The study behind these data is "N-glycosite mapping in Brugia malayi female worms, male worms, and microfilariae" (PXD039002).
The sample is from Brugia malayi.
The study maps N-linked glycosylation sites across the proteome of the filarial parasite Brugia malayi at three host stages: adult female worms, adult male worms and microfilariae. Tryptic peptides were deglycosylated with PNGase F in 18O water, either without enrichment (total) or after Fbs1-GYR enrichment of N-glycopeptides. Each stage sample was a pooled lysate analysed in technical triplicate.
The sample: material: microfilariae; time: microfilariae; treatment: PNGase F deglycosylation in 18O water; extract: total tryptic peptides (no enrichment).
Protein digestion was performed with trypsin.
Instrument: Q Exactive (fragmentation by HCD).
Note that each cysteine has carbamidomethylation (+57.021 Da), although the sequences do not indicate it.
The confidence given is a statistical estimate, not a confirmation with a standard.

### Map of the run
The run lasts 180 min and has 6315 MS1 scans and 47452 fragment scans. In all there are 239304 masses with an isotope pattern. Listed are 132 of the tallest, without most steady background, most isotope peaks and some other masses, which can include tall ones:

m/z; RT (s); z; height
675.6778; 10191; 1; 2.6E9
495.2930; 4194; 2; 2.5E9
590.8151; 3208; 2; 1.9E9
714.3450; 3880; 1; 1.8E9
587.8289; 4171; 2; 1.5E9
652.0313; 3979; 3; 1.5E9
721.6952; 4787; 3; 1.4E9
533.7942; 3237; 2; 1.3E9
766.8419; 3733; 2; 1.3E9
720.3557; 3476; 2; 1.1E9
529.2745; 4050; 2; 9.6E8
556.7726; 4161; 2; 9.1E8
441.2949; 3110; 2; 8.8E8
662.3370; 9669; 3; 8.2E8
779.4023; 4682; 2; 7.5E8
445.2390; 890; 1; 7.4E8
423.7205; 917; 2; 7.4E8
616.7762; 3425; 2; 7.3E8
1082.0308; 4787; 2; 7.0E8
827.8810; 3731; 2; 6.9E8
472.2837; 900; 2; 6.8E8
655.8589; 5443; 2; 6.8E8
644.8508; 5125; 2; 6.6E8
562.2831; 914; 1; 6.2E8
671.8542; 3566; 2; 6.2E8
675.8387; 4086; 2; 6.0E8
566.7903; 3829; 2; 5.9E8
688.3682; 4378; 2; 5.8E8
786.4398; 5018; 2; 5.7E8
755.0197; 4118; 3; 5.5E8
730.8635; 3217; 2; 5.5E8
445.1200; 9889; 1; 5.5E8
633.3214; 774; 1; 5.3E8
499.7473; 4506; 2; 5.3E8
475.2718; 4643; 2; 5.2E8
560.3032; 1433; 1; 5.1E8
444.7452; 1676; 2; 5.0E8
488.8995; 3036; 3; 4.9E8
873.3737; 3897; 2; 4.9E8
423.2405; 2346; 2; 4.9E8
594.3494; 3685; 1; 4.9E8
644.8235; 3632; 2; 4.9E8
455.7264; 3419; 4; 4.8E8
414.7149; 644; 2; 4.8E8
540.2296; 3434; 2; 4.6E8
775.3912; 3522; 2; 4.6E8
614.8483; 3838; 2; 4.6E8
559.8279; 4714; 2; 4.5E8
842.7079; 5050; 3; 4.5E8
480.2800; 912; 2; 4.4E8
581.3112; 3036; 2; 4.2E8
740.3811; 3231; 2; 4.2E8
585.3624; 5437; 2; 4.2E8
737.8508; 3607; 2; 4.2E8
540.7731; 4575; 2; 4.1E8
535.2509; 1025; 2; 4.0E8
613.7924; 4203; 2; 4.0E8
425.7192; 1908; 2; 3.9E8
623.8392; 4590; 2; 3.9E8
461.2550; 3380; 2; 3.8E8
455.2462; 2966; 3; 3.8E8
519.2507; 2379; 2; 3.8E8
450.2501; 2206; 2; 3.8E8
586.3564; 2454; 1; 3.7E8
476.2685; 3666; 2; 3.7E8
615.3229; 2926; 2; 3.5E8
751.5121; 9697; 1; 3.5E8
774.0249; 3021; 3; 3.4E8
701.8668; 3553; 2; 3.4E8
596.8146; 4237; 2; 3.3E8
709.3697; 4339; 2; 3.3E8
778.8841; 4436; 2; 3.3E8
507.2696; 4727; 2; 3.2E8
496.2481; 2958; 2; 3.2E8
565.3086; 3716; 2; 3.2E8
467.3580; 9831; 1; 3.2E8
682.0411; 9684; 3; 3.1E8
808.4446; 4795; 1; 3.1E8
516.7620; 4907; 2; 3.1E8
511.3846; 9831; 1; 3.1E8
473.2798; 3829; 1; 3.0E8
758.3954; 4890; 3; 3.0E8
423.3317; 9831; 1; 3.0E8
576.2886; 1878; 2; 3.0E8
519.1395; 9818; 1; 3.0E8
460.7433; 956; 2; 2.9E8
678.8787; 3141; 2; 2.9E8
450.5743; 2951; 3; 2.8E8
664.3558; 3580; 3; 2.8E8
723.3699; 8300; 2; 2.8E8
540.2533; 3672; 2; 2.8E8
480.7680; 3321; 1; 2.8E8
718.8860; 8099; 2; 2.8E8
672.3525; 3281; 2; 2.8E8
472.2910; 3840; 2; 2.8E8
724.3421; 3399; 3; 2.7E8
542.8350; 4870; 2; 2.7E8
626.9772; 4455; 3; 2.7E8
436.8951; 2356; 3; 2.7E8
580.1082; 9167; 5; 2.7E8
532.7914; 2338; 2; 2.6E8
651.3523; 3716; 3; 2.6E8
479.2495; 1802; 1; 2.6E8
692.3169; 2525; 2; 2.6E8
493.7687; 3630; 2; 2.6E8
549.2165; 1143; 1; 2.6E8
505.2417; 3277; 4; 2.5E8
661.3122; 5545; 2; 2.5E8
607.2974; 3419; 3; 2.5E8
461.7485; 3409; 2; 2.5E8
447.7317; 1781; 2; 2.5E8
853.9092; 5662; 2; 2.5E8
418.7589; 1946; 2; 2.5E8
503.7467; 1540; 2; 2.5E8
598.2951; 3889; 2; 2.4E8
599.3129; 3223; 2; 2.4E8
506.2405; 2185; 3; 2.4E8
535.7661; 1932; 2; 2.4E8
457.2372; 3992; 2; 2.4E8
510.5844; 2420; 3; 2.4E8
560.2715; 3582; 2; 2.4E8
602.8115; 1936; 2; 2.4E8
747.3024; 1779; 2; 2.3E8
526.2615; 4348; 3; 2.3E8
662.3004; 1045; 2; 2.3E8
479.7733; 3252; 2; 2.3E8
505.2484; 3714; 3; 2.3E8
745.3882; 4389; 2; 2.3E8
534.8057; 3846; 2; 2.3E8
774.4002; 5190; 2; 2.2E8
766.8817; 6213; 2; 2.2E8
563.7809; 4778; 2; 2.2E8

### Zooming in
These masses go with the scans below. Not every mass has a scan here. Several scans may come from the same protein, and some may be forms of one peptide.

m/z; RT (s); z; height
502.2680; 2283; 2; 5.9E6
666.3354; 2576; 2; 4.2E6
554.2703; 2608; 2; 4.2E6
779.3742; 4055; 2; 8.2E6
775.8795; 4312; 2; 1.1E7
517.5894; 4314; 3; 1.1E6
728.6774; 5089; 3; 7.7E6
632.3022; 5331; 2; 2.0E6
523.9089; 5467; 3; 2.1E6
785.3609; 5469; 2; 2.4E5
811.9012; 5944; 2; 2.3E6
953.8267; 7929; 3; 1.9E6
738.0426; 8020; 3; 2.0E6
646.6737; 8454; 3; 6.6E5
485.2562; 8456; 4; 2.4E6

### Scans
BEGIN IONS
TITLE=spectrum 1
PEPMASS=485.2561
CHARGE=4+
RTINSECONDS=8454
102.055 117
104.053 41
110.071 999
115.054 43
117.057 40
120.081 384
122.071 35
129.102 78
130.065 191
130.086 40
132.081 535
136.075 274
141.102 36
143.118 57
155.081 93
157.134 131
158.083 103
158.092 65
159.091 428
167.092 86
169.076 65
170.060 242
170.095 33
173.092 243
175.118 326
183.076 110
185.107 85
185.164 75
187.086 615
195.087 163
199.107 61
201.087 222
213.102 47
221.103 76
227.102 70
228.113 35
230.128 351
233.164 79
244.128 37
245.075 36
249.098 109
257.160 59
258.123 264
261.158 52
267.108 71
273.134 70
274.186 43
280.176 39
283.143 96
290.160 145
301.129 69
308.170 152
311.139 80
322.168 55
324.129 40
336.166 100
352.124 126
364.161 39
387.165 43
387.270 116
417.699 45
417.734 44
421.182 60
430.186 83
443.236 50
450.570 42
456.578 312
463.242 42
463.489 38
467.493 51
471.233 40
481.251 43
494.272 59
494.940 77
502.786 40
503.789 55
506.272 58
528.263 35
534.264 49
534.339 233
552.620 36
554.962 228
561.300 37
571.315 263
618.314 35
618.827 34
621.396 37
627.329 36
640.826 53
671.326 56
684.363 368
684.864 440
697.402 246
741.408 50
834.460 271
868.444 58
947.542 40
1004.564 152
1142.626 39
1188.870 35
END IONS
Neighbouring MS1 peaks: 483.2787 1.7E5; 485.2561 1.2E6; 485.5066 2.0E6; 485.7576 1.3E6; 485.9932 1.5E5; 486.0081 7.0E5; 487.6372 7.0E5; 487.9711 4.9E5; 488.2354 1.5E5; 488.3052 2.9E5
Assignments:
imm E	102.06
imm H	110.07
imm F	120.08
imm Y	136.08
y1-NH3	158.09
imm W	159.09
internal HG-CO	167.09
internal EA-CO	173.09
y1	175.12
internal EA-H2O	183.08
internal HG	195.09
internal PE-CO	199.11
internal EA	201.09
internal PE	227.10
a2	230.13
internal FI-CO	233.16
internal EH-H2O	249.10
y2-NH3	257.16
b2	258.12
internal FI	261.16
internal EH	267.11
internal HY-CO	273.13
y2	274.19
internal YF-CO	283.14
internal HY	301.13
internal HGI	308.17
internal YF	311.14
internal EHG	324.13
internal PEH	364.16
b3	387.17
y3	387.27
y6^2	417.73
internal PEHG	421.18
y11^3	456.58
y15^4	467.49
internal GIHY	471.23
y12^3	494.27
y8^2	502.79
internal PEHGI	534.26
y4	534.34
y9^2	571.32
y10-NH3^2	627.33
internal PEHGIH	671.33
y11^2	684.36
y11^2 isotope	684.86
y5	697.40
y6	834.46
y7	947.54
y8	1004.56
Match: AWEALPEHGIHYFIVR (99%)
From: BMA-UNC-112 (bma-unc-112, A0A0K0J7L2)

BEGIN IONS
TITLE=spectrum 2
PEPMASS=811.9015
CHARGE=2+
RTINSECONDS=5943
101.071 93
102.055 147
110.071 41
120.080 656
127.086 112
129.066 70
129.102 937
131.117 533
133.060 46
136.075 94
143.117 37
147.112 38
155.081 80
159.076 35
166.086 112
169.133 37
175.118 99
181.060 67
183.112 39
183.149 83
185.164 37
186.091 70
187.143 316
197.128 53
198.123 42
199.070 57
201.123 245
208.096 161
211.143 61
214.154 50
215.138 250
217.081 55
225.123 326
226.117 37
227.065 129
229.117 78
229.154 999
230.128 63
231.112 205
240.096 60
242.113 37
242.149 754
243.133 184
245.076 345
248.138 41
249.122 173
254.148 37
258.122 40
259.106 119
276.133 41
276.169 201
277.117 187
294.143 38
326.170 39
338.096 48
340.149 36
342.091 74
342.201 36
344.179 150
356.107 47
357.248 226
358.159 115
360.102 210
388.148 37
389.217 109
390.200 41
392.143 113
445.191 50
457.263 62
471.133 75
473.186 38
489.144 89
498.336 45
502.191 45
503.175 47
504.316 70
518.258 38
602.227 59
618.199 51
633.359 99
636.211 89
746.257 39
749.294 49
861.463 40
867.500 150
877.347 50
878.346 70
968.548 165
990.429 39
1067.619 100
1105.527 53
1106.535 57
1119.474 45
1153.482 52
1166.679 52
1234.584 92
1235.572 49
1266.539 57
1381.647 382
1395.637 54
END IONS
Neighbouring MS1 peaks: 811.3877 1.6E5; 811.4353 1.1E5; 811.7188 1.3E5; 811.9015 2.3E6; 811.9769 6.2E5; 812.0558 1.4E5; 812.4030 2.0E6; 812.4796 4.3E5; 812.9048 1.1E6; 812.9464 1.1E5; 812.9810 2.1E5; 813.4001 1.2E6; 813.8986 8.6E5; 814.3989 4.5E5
Assignments:
imm Q	101.07
imm E	102.06
imm F	120.08
y2-H2O	211.14
a2	214.15
b2-NH3	225.12
y2	229.15
b2	242.15
internal EDI-H2O	340.15
internal DED-H2O	342.09
y3	357.25
internal EDI	358.16
internal DED	360.10
b3	389.22
internal IEF	390.20
internal FED	392.14
internal DEDI	473.19
internal EDED	489.14
y4	504.32
b4	518.26
y5	633.36
y7	861.46
b7	877.35
b8	990.43
y9	1105.53
y9 isotope	1106.54
b9	1119.47
y10	1234.58
b10	1266.54
y11	1381.65
Match: IQFEDEDIEFKPL (99%)
From: BMA-UNC-112 (bma-unc-112, A0A0K0J7L2)

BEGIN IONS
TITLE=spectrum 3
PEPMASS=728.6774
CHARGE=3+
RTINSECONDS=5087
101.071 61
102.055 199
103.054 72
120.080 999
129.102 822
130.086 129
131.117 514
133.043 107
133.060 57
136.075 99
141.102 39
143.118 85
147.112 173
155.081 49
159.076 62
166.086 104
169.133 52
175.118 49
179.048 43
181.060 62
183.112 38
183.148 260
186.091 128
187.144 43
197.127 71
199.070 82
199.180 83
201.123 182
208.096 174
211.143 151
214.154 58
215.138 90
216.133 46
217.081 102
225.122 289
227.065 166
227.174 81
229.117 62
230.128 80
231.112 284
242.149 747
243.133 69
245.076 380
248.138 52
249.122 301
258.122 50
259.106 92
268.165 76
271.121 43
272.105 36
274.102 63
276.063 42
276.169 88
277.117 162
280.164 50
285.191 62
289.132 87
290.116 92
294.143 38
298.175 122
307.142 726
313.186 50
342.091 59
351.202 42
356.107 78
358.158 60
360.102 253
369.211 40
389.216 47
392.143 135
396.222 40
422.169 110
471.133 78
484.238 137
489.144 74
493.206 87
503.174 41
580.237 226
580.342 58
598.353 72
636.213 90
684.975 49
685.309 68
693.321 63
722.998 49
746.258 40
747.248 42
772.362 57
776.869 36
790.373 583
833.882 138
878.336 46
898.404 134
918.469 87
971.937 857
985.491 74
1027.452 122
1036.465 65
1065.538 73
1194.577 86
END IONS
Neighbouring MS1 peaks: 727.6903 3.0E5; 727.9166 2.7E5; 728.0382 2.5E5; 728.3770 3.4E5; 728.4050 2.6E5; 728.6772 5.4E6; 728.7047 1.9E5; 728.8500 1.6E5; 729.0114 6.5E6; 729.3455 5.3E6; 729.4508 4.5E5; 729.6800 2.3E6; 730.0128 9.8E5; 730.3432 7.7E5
Compared with scan 2, this peptide measures about 561.22 Da heavier. Shared peaks include that scan's b2 and b3. Moved by the same mass: scan 2's y2 to 790.37 (y7 here), y3 to 918.47 (y8 here), y4 to 1065.54 (y9 here), y5 to 1194.58 (y10 here).
Assignments:
imm Q	101.07
imm E	102.06
imm F	120.08
y1-H2O	129.10
y1-NH3	130.09
imm C(cam)	133.04
y1	147.11
internal SA	159.08
internal LS-H2O	183.11
internal PL-CO	183.15
internal LS	201.12
internal PL	211.14
a2	214.15
internal IE-CO	215.14
internal ED-CO	217.08
b2-NH3	225.12
internal ED-H2O	227.07
internal DI	229.12
b2	242.15
internal IE	243.13
internal ED	245.08
internal FE-CO	249.12
internal FE-H2O	259.11
internal SAD	274.10
internal DC	276.06
internal FK	276.17
internal FE	277.12
internal PLS-H2O	280.16
y2-H2O	289.13
y2-NH3	290.12
internal PLS	298.18
y2	307.14
internal DED-H2O	342.09
internal EDI	358.16
internal DED	360.10
internal PLSA	369.21
b3	389.22
internal FED	392.14
y3	422.17
internal PLSAD	484.24
internal EDED	489.14
y4	493.21
y5	580.24
y6	693.32
prec-NH3^3	723.00
y7-H2O	772.36
y7	790.37
y14^2	833.88
y15^2	898.40
y8	918.47
y16^2	971.94
y17-NH3^2	1027.45
y9	1065.54
y10	1194.58
Match: IQFEDEDIEFKPLSADCK (99%)
From: BMA-UNC-112 (bma-unc-112, A0A0K0J7L2)

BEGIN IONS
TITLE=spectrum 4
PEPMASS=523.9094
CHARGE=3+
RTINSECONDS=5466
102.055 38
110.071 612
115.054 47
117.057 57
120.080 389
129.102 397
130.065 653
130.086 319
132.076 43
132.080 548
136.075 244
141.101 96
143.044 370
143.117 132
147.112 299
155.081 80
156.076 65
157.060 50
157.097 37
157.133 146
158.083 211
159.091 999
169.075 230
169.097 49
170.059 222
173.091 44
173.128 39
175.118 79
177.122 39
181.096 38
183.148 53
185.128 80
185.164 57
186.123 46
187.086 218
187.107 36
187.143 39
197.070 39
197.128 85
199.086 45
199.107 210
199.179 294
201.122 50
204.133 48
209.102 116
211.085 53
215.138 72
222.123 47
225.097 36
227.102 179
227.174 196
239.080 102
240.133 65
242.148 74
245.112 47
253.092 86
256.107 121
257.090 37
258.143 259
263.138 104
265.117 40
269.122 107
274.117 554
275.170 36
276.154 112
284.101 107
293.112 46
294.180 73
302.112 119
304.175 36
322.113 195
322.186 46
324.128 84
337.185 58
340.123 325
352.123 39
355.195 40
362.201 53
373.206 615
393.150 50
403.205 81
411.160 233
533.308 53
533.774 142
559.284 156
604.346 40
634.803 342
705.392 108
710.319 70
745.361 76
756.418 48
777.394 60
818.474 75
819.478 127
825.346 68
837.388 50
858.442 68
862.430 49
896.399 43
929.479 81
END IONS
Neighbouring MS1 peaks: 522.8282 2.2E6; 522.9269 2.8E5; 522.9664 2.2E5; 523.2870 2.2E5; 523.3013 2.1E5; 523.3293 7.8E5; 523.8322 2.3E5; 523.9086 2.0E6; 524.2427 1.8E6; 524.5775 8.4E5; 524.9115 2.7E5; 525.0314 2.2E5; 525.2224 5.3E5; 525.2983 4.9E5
Assignments:
imm E	102.06
imm H	110.07
y1-H2O	129.10
y1-NH3	130.09
y1	147.11
imm W	159.09
y3^2	187.11
y2-H2O	258.14
a2	274.12
y2	276.15
b2-H2O	284.10
b2	302.11
internal SDH-H2O	322.11
internal HAL	322.19
internal DHA	324.13
internal SDH	340.12
y3-H2O	355.20
y3	373.21
internal SDHA	411.16
y8^2	533.77
y4	559.28
y10^2	634.80
y5	745.36
b7	825.35
y6	858.44
y7	929.48
Match: DWSDHALWWPEK (99%)
From: BMA-UNC-112 (bma-unc-112, A0A0K0J7L2)

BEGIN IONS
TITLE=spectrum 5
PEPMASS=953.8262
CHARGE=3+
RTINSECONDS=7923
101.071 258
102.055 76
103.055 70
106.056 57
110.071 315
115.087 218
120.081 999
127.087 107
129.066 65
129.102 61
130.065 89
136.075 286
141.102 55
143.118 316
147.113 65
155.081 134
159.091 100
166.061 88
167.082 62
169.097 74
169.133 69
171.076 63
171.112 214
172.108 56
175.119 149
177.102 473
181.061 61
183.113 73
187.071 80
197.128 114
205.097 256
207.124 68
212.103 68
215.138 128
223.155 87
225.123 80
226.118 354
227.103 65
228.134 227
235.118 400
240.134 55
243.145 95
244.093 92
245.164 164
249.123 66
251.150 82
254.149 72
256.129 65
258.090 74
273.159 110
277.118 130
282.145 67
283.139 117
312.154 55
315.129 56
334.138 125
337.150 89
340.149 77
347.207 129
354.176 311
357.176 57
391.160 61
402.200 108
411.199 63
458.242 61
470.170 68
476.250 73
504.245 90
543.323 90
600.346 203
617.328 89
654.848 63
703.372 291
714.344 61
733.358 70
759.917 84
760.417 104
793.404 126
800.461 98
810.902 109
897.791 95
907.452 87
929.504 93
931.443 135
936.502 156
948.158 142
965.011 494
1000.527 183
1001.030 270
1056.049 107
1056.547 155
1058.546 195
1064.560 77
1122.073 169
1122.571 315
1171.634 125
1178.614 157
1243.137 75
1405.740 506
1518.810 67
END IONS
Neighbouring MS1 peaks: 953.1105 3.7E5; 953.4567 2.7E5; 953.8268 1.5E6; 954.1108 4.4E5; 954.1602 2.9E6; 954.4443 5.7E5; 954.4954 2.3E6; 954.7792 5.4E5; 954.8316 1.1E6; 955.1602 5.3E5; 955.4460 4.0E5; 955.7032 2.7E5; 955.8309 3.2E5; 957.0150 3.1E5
Assignments:
imm Q	101.07
imm E	102.06
imm H	110.07
imm F	120.08
internal GP-CO	127.09
internal AG	129.07
a2	143.12
internal GP	155.08
b2	171.11
y1	175.12
internal GF-CO	177.10
internal TL-H2O	197.13
internal GF	205.10
internal PH-CO	207.12
internal GPG	212.10
internal TL	215.14
internal HL-CO	223.16
internal PQ	226.12
b3	228.13
internal PH	235.12
internal DQ	244.09
internal FE-CO	249.12
internal HL	251.15
internal PGT	256.13
internal FE	277.12
internal GPQ	283.14
internal DQA	315.13
internal GFE	334.14
internal PQQ	354.18
internal LDQ	357.18
internal GPQQ	411.20
a5	476.25
b5	504.25
y5	543.32
y6	600.35
b6	617.33
y12^2	654.85
y13^2	703.37
b7-H2O	714.34
y14^2	759.92
y14^2 isotope	760.42
y8	800.46
y9	929.50
b9	931.44
y17^2	936.50
prec-NH3^3	948.16
y18^2	965.01
y19^2	1000.53
y19^2 isotope	1001.03
y20-NH3^2	1056.05
y20-NH3^2 isotope	1056.55
y10	1058.55
y20^2	1064.56
y21^2	1122.07
y21^2 isotope	1122.57
y11	1171.63
y22^2	1178.61
y23^2	1243.14
y13	1405.74
Match: GLGFELDQAGPQQLPHLEESIGPGTLR (99%)
From: BMA-UNC-112 (bma-unc-112, A0A0K0J7L2)

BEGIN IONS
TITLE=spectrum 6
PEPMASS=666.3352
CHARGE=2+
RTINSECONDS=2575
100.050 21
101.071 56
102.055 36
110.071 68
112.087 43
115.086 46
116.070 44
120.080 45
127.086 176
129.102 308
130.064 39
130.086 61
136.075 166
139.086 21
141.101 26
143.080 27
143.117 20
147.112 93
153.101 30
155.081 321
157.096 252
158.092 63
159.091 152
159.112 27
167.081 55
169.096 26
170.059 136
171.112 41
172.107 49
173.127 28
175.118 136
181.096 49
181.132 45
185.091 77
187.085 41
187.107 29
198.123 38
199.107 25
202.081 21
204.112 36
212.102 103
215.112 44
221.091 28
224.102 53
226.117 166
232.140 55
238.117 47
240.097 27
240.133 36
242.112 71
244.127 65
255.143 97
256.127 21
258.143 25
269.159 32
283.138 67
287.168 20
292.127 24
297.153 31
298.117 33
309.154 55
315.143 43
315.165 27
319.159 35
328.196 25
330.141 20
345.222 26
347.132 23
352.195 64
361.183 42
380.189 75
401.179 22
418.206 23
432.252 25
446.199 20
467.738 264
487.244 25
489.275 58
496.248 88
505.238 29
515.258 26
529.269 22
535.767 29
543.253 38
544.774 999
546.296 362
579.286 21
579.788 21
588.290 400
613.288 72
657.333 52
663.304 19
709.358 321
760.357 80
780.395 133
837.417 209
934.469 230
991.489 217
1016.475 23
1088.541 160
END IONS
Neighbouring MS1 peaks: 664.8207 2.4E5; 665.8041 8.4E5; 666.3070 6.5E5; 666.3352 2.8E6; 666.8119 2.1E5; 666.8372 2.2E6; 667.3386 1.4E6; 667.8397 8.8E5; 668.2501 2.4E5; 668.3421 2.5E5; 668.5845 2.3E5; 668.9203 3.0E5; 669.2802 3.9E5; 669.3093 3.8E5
Assignments:
imm R-NH3	112.09
internal PG-CO	127.09
a2	129.10
imm Y	136.08
b2-H2O	139.09
internal IG-CO	143.12
internal PG	155.08
b2	157.10
y1-NH3	158.09
internal VS-CO	159.11
internal SP-H2O	167.08
internal VS-H2O	169.10
internal IG	171.11
y1	175.12
internal SP	185.09
internal VS	187.11
internal GGS	202.08
internal GPG	212.10
y2-NH3	215.11
internal YG	221.09
internal SPG-H2O	224.10
b3-H2O	226.12
y2	232.14
internal GSI-H2O	240.13
internal SPG	242.11
b3	244.13
internal GSI	258.14
internal GPGA	283.14
internal GAY	292.13
internal PGPG	309.15
internal GGSI	315.17
y3-NH3	328.20
y3	345.22
b5-H2O	380.19
y4	432.25
internal PGAYG	446.20
y10^2	467.74
y11-H2O^2	487.24
y5	489.28
y11^2	496.25
y6-NH3	529.27
y12-H2O^2	535.77
internal PGPGAY	543.25
y12^2	544.77
y6	546.30
y13-H2O^2	579.29
y13-H2O^2 isotope	579.79
y13^2	588.29
prec-H2O^2	657.33
y7	709.36
y8	780.40
y9	837.42
y10	934.47
y11	991.49
y12	1088.54
Match: GVSPGPGAYGGSIGR (90%)
From: BMA-UNC-112 (bma-unc-112, A0A0K0J7L2)

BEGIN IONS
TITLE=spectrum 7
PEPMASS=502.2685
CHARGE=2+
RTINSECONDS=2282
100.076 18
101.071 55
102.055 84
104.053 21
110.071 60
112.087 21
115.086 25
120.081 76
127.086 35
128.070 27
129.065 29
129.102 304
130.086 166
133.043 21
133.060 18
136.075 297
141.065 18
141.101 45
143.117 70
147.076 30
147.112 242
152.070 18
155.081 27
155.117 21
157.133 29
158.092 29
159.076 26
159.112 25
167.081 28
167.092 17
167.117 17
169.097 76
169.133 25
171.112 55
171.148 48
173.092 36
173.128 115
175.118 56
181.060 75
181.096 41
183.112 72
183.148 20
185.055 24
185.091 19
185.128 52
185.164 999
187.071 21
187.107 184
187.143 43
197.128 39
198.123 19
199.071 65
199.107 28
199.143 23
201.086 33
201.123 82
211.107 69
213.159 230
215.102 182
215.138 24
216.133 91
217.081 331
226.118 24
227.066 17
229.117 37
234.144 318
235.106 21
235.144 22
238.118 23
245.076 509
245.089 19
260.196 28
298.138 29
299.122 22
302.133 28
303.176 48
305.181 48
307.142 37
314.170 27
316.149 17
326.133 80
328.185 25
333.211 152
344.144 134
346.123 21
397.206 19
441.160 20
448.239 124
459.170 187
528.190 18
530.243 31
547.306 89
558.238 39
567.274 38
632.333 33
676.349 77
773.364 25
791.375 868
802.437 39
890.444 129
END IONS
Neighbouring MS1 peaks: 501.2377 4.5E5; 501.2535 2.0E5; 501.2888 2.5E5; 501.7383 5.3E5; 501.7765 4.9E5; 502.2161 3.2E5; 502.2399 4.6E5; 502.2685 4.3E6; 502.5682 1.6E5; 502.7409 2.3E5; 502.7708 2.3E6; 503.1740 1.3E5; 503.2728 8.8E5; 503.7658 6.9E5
Assignments:
imm E	102.06
y1-H2O	129.10
y1-NH3	130.09
y1	147.11
internal VS-CO	159.11
internal VS-H2O	169.10
a2	185.16
internal VS	187.11
internal EV-CO	201.12
internal EV-H2O	211.11
b2	213.16
internal VD	215.10
y2-H2O	216.13
internal DE-CO	217.08
internal DE-H2O	227.07
internal EV	229.12
y2	234.14
internal DE	245.08
internal DVS	302.13
internal VDV	314.17
internal VDE-H2O	326.13
b3	328.19
y3	333.21
internal VDE	344.14
y4	448.24
internal DEVD	459.17
y5	547.31
y6	676.35
y7-H2O	773.36
y7	791.38
y8	890.44
Match: LVDEVDVSK (99%)
From: BMA-UNC-112 (bma-unc-112, A0A0K0J7L2)

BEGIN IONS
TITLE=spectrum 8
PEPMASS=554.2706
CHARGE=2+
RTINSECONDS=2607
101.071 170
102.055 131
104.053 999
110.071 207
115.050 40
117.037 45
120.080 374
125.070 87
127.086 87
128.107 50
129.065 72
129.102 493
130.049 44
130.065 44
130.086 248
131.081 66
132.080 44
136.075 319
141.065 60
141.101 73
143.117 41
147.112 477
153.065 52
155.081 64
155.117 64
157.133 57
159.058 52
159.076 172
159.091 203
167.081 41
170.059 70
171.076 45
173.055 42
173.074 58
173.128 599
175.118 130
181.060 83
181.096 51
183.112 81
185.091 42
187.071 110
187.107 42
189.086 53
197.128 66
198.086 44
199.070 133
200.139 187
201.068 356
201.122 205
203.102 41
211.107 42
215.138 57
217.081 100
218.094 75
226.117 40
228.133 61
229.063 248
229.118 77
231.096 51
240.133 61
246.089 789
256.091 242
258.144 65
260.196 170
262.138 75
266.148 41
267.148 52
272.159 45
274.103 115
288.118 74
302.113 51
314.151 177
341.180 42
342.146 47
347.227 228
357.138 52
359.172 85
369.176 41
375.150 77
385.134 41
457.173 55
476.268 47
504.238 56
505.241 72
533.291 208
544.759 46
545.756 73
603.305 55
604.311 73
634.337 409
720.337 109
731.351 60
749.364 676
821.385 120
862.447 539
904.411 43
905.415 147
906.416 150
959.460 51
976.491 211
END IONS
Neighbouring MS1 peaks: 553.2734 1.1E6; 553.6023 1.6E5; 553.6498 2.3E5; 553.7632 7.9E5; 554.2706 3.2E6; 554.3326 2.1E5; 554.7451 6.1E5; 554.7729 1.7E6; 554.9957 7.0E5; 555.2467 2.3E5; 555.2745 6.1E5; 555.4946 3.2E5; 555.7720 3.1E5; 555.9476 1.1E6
Assignments:
imm E	102.06
imm M	104.05
y1-H2O	129.10
y1-NH3	130.09
internal TG-CO	131.08
internal TG-H2O	141.07
y1	147.11
internal TG	159.08
internal SL-CO	173.13
internal SL-H2O	183.11
internal GE	187.07
internal DT-CO	189.09
internal DT-H2O	199.07
internal NI-CO	200.14
internal SL	201.12
internal DT	217.08
a2	218.09
internal NI	228.13
b2-NH3	229.06
internal ID	229.12
b2	246.09
internal DTG-H2O	256.09
y5-H2O^2	258.14
y2	260.20
y5^2	267.15
internal DTG	274.10
internal TGE	288.12
b3-NH3	342.15
y3	347.23
b3	359.17
internal TGES	375.15
b4-NH3	457.17
y4	476.27
y5	533.29
prec-NH3^2	545.76
y6	634.34
y7-H2O	731.35
y7	749.36
y8	862.45
y9-NH3	959.46
y9	976.49
Match: MNIDTGESLK (99%)
From: BMA-UNC-112 (bma-unc-112, A0A0K0J7L2)

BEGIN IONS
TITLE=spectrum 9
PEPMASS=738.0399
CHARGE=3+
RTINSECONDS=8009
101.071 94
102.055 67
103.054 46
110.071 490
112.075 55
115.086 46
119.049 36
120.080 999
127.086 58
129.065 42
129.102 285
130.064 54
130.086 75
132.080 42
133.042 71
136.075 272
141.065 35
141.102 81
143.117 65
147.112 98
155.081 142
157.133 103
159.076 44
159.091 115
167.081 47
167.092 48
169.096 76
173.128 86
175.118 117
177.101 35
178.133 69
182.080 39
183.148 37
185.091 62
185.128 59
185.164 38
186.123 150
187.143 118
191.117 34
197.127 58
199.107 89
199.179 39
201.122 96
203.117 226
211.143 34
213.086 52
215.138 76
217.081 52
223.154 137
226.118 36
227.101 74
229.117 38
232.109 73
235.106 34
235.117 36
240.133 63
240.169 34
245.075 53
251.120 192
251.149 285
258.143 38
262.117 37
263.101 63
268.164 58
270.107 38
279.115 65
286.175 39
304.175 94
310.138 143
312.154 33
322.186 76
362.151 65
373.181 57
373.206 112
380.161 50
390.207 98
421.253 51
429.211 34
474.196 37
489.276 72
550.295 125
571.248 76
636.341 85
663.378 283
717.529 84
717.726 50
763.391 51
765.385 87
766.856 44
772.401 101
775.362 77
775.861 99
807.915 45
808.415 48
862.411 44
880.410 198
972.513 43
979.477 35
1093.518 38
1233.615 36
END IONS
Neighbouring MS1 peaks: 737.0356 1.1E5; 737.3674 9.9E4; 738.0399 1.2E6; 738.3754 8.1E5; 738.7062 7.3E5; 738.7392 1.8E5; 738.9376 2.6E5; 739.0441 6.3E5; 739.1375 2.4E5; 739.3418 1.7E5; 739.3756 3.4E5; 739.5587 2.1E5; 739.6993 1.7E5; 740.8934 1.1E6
Assignments:
imm Q	101.07
imm E	102.06
imm H	110.07
imm F	120.08
y1	175.12
a2	223.15
b2	251.15
b3-H2O	304.18
internal PPD	310.14
b3	322.19
y3-NH3	373.18
y3	390.21
b4	421.25
internal PDFN	474.20
y4	489.28
b5	550.30
internal PPDFN	571.25
y5	636.34
b6	663.38
y6	765.39
y13-NH3^2	766.86
y13^2	775.36
y13^2 isotope	775.86
b15^2	862.41
y7	880.41
b9	972.51
y8	979.48
y9	1093.52
b11	1233.62
Match: HLAVELPPDFNVDEFVSQR (99%)
From: BMA-UNC-112 (bma-unc-112, A0A0K0J7L2)

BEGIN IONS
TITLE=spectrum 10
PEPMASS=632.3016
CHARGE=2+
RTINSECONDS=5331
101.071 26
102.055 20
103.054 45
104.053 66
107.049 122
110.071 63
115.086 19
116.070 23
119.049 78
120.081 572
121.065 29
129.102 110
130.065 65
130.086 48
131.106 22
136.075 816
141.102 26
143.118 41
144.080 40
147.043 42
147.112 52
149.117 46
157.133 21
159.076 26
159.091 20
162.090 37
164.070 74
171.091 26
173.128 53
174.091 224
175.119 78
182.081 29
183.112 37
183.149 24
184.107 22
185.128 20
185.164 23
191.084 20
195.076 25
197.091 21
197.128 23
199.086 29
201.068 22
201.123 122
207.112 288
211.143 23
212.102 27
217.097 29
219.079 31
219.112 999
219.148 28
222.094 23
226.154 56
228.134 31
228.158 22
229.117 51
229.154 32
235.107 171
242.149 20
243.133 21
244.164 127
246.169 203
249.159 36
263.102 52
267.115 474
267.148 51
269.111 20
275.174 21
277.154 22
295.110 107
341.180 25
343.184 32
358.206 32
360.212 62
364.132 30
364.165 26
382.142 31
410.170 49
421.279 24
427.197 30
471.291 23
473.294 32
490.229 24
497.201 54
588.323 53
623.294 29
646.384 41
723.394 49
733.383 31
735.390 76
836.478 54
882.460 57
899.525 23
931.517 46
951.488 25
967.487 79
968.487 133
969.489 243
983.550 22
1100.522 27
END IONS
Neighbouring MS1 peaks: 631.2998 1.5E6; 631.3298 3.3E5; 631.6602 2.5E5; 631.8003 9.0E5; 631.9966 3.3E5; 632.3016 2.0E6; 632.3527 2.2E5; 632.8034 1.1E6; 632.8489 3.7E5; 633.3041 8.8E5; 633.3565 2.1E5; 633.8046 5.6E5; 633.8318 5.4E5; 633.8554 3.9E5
Assignments:
imm M	104.05
imm F	120.08
y1-H2O	129.10
y1-NH3	130.09
imm Y	136.08
y1	147.11
y2-H2O	226.15
y2	244.16
a2	267.12
b2	295.11
y3-NH3	341.18
y3	358.21
b3-H2O	364.13
b3	382.14
internal FFD	410.17
y4	471.29
internal FDIN	490.23
internal SFFD	497.20
y6	733.38
y8	967.49
y8 isotope	968.49
y8 2nd isotope	969.49
Match: YMSFFDINPK with an M+2 precursor (90%)
From: BMA-UNC-112 (bma-unc-112, A0A0K0J7L2)

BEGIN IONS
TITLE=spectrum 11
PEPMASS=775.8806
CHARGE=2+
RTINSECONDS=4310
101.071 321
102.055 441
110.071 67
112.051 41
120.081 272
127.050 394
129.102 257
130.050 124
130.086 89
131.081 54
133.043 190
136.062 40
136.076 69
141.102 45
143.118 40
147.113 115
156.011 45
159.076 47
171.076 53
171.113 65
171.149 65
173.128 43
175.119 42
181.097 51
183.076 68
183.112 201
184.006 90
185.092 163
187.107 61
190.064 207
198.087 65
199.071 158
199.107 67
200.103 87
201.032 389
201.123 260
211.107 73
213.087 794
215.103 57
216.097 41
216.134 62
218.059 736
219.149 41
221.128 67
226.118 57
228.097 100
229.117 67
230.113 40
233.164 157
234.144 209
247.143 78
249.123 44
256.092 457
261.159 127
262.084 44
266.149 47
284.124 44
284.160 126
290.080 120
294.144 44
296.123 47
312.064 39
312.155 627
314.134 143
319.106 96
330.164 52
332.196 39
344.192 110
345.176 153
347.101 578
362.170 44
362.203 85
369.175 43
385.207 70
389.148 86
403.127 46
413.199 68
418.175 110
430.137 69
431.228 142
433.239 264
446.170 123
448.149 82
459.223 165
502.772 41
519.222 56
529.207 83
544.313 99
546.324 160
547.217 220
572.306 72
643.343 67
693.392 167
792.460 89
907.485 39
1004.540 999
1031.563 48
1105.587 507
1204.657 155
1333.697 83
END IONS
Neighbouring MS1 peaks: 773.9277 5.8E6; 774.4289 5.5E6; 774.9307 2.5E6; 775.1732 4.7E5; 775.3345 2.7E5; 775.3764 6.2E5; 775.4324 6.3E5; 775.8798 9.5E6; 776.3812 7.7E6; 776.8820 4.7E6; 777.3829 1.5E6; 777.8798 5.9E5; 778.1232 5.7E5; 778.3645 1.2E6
Assignments:
imm Q	101.07
imm E	102.06
imm F	120.08
y1-H2O	129.10
y1-NH3	130.09
imm C(cam)	133.04
y1	147.11
a2	190.06
y2-H2O	216.13
b2	218.06
y2	234.14
internal TPD-H2O	296.12
internal PDV	312.16
internal TPD	314.13
a3	319.11
internal EVT	330.16
internal FLA	332.20
y3-H2O	344.19
y3-NH3	345.18
b3	347.10
internal DVF	362.17
y3	362.20
internal CEV	389.15
internal VTPD	413.20
a4	418.18
y4	433.24
b4	446.17
internal PDVF	459.22
y9^2	502.77
a5	519.22
b5-H2O	529.21
y5	546.32
b5	547.22
internal PDVFL	572.31
internal PDVFLA	643.34
y6	693.39
y7	792.46
y8	907.49
y9	1004.54
y10	1105.59
y11	1204.66
y12	1333.70
Match: GCEVTPDVFLAQSK (99%)
From: BMA-UNC-112 (bma-unc-112, A0A0K0J7L2)

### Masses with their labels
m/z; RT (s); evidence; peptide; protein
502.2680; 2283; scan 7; LVDEVDVSK; bma-unc-112
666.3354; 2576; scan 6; GVSPGPGAYGGSIGR; bma-unc-112
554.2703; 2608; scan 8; MNIDTGESLK; bma-unc-112
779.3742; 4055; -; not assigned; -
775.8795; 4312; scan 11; GCEVTPDVFLAQSK; bma-unc-112
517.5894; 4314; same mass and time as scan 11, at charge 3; GCEVTPDVFLAQSK; bma-unc-112
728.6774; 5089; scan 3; IQFEDEDIEFKPLSADCK; bma-unc-112
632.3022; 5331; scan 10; YMSFFDINPK with an M+2 precursor; bma-unc-112
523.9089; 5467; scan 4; DWSDHALWWPEK; bma-unc-112
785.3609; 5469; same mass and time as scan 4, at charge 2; DWSDHALWWPEK; bma-unc-112
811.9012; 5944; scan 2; IQFEDEDIEFKPL; bma-unc-112
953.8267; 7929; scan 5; GLGFELDQAGPQQLPHLEESIGPGTLR; bma-unc-112
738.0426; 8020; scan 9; HLAVELPPDFNVDEFVSQR; bma-unc-112
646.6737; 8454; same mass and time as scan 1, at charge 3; AWEALPEHGIHYFIVR; bma-unc-112
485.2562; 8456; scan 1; AWEALPEHGIHYFIVR; bma-unc-112

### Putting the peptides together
- Scans 1, 2, 3, 4, 5, 6, 7, 8, 9, 10 and 11: 11 peptides of BMA-UNC-112 (bma-unc-112, A0A0K0J7L2). These scans cover residues 45-65, 149-175, 223-237, 313-322, 456-469, 544-562, 599-614, 634-643 and 664-681 of its 717 residues.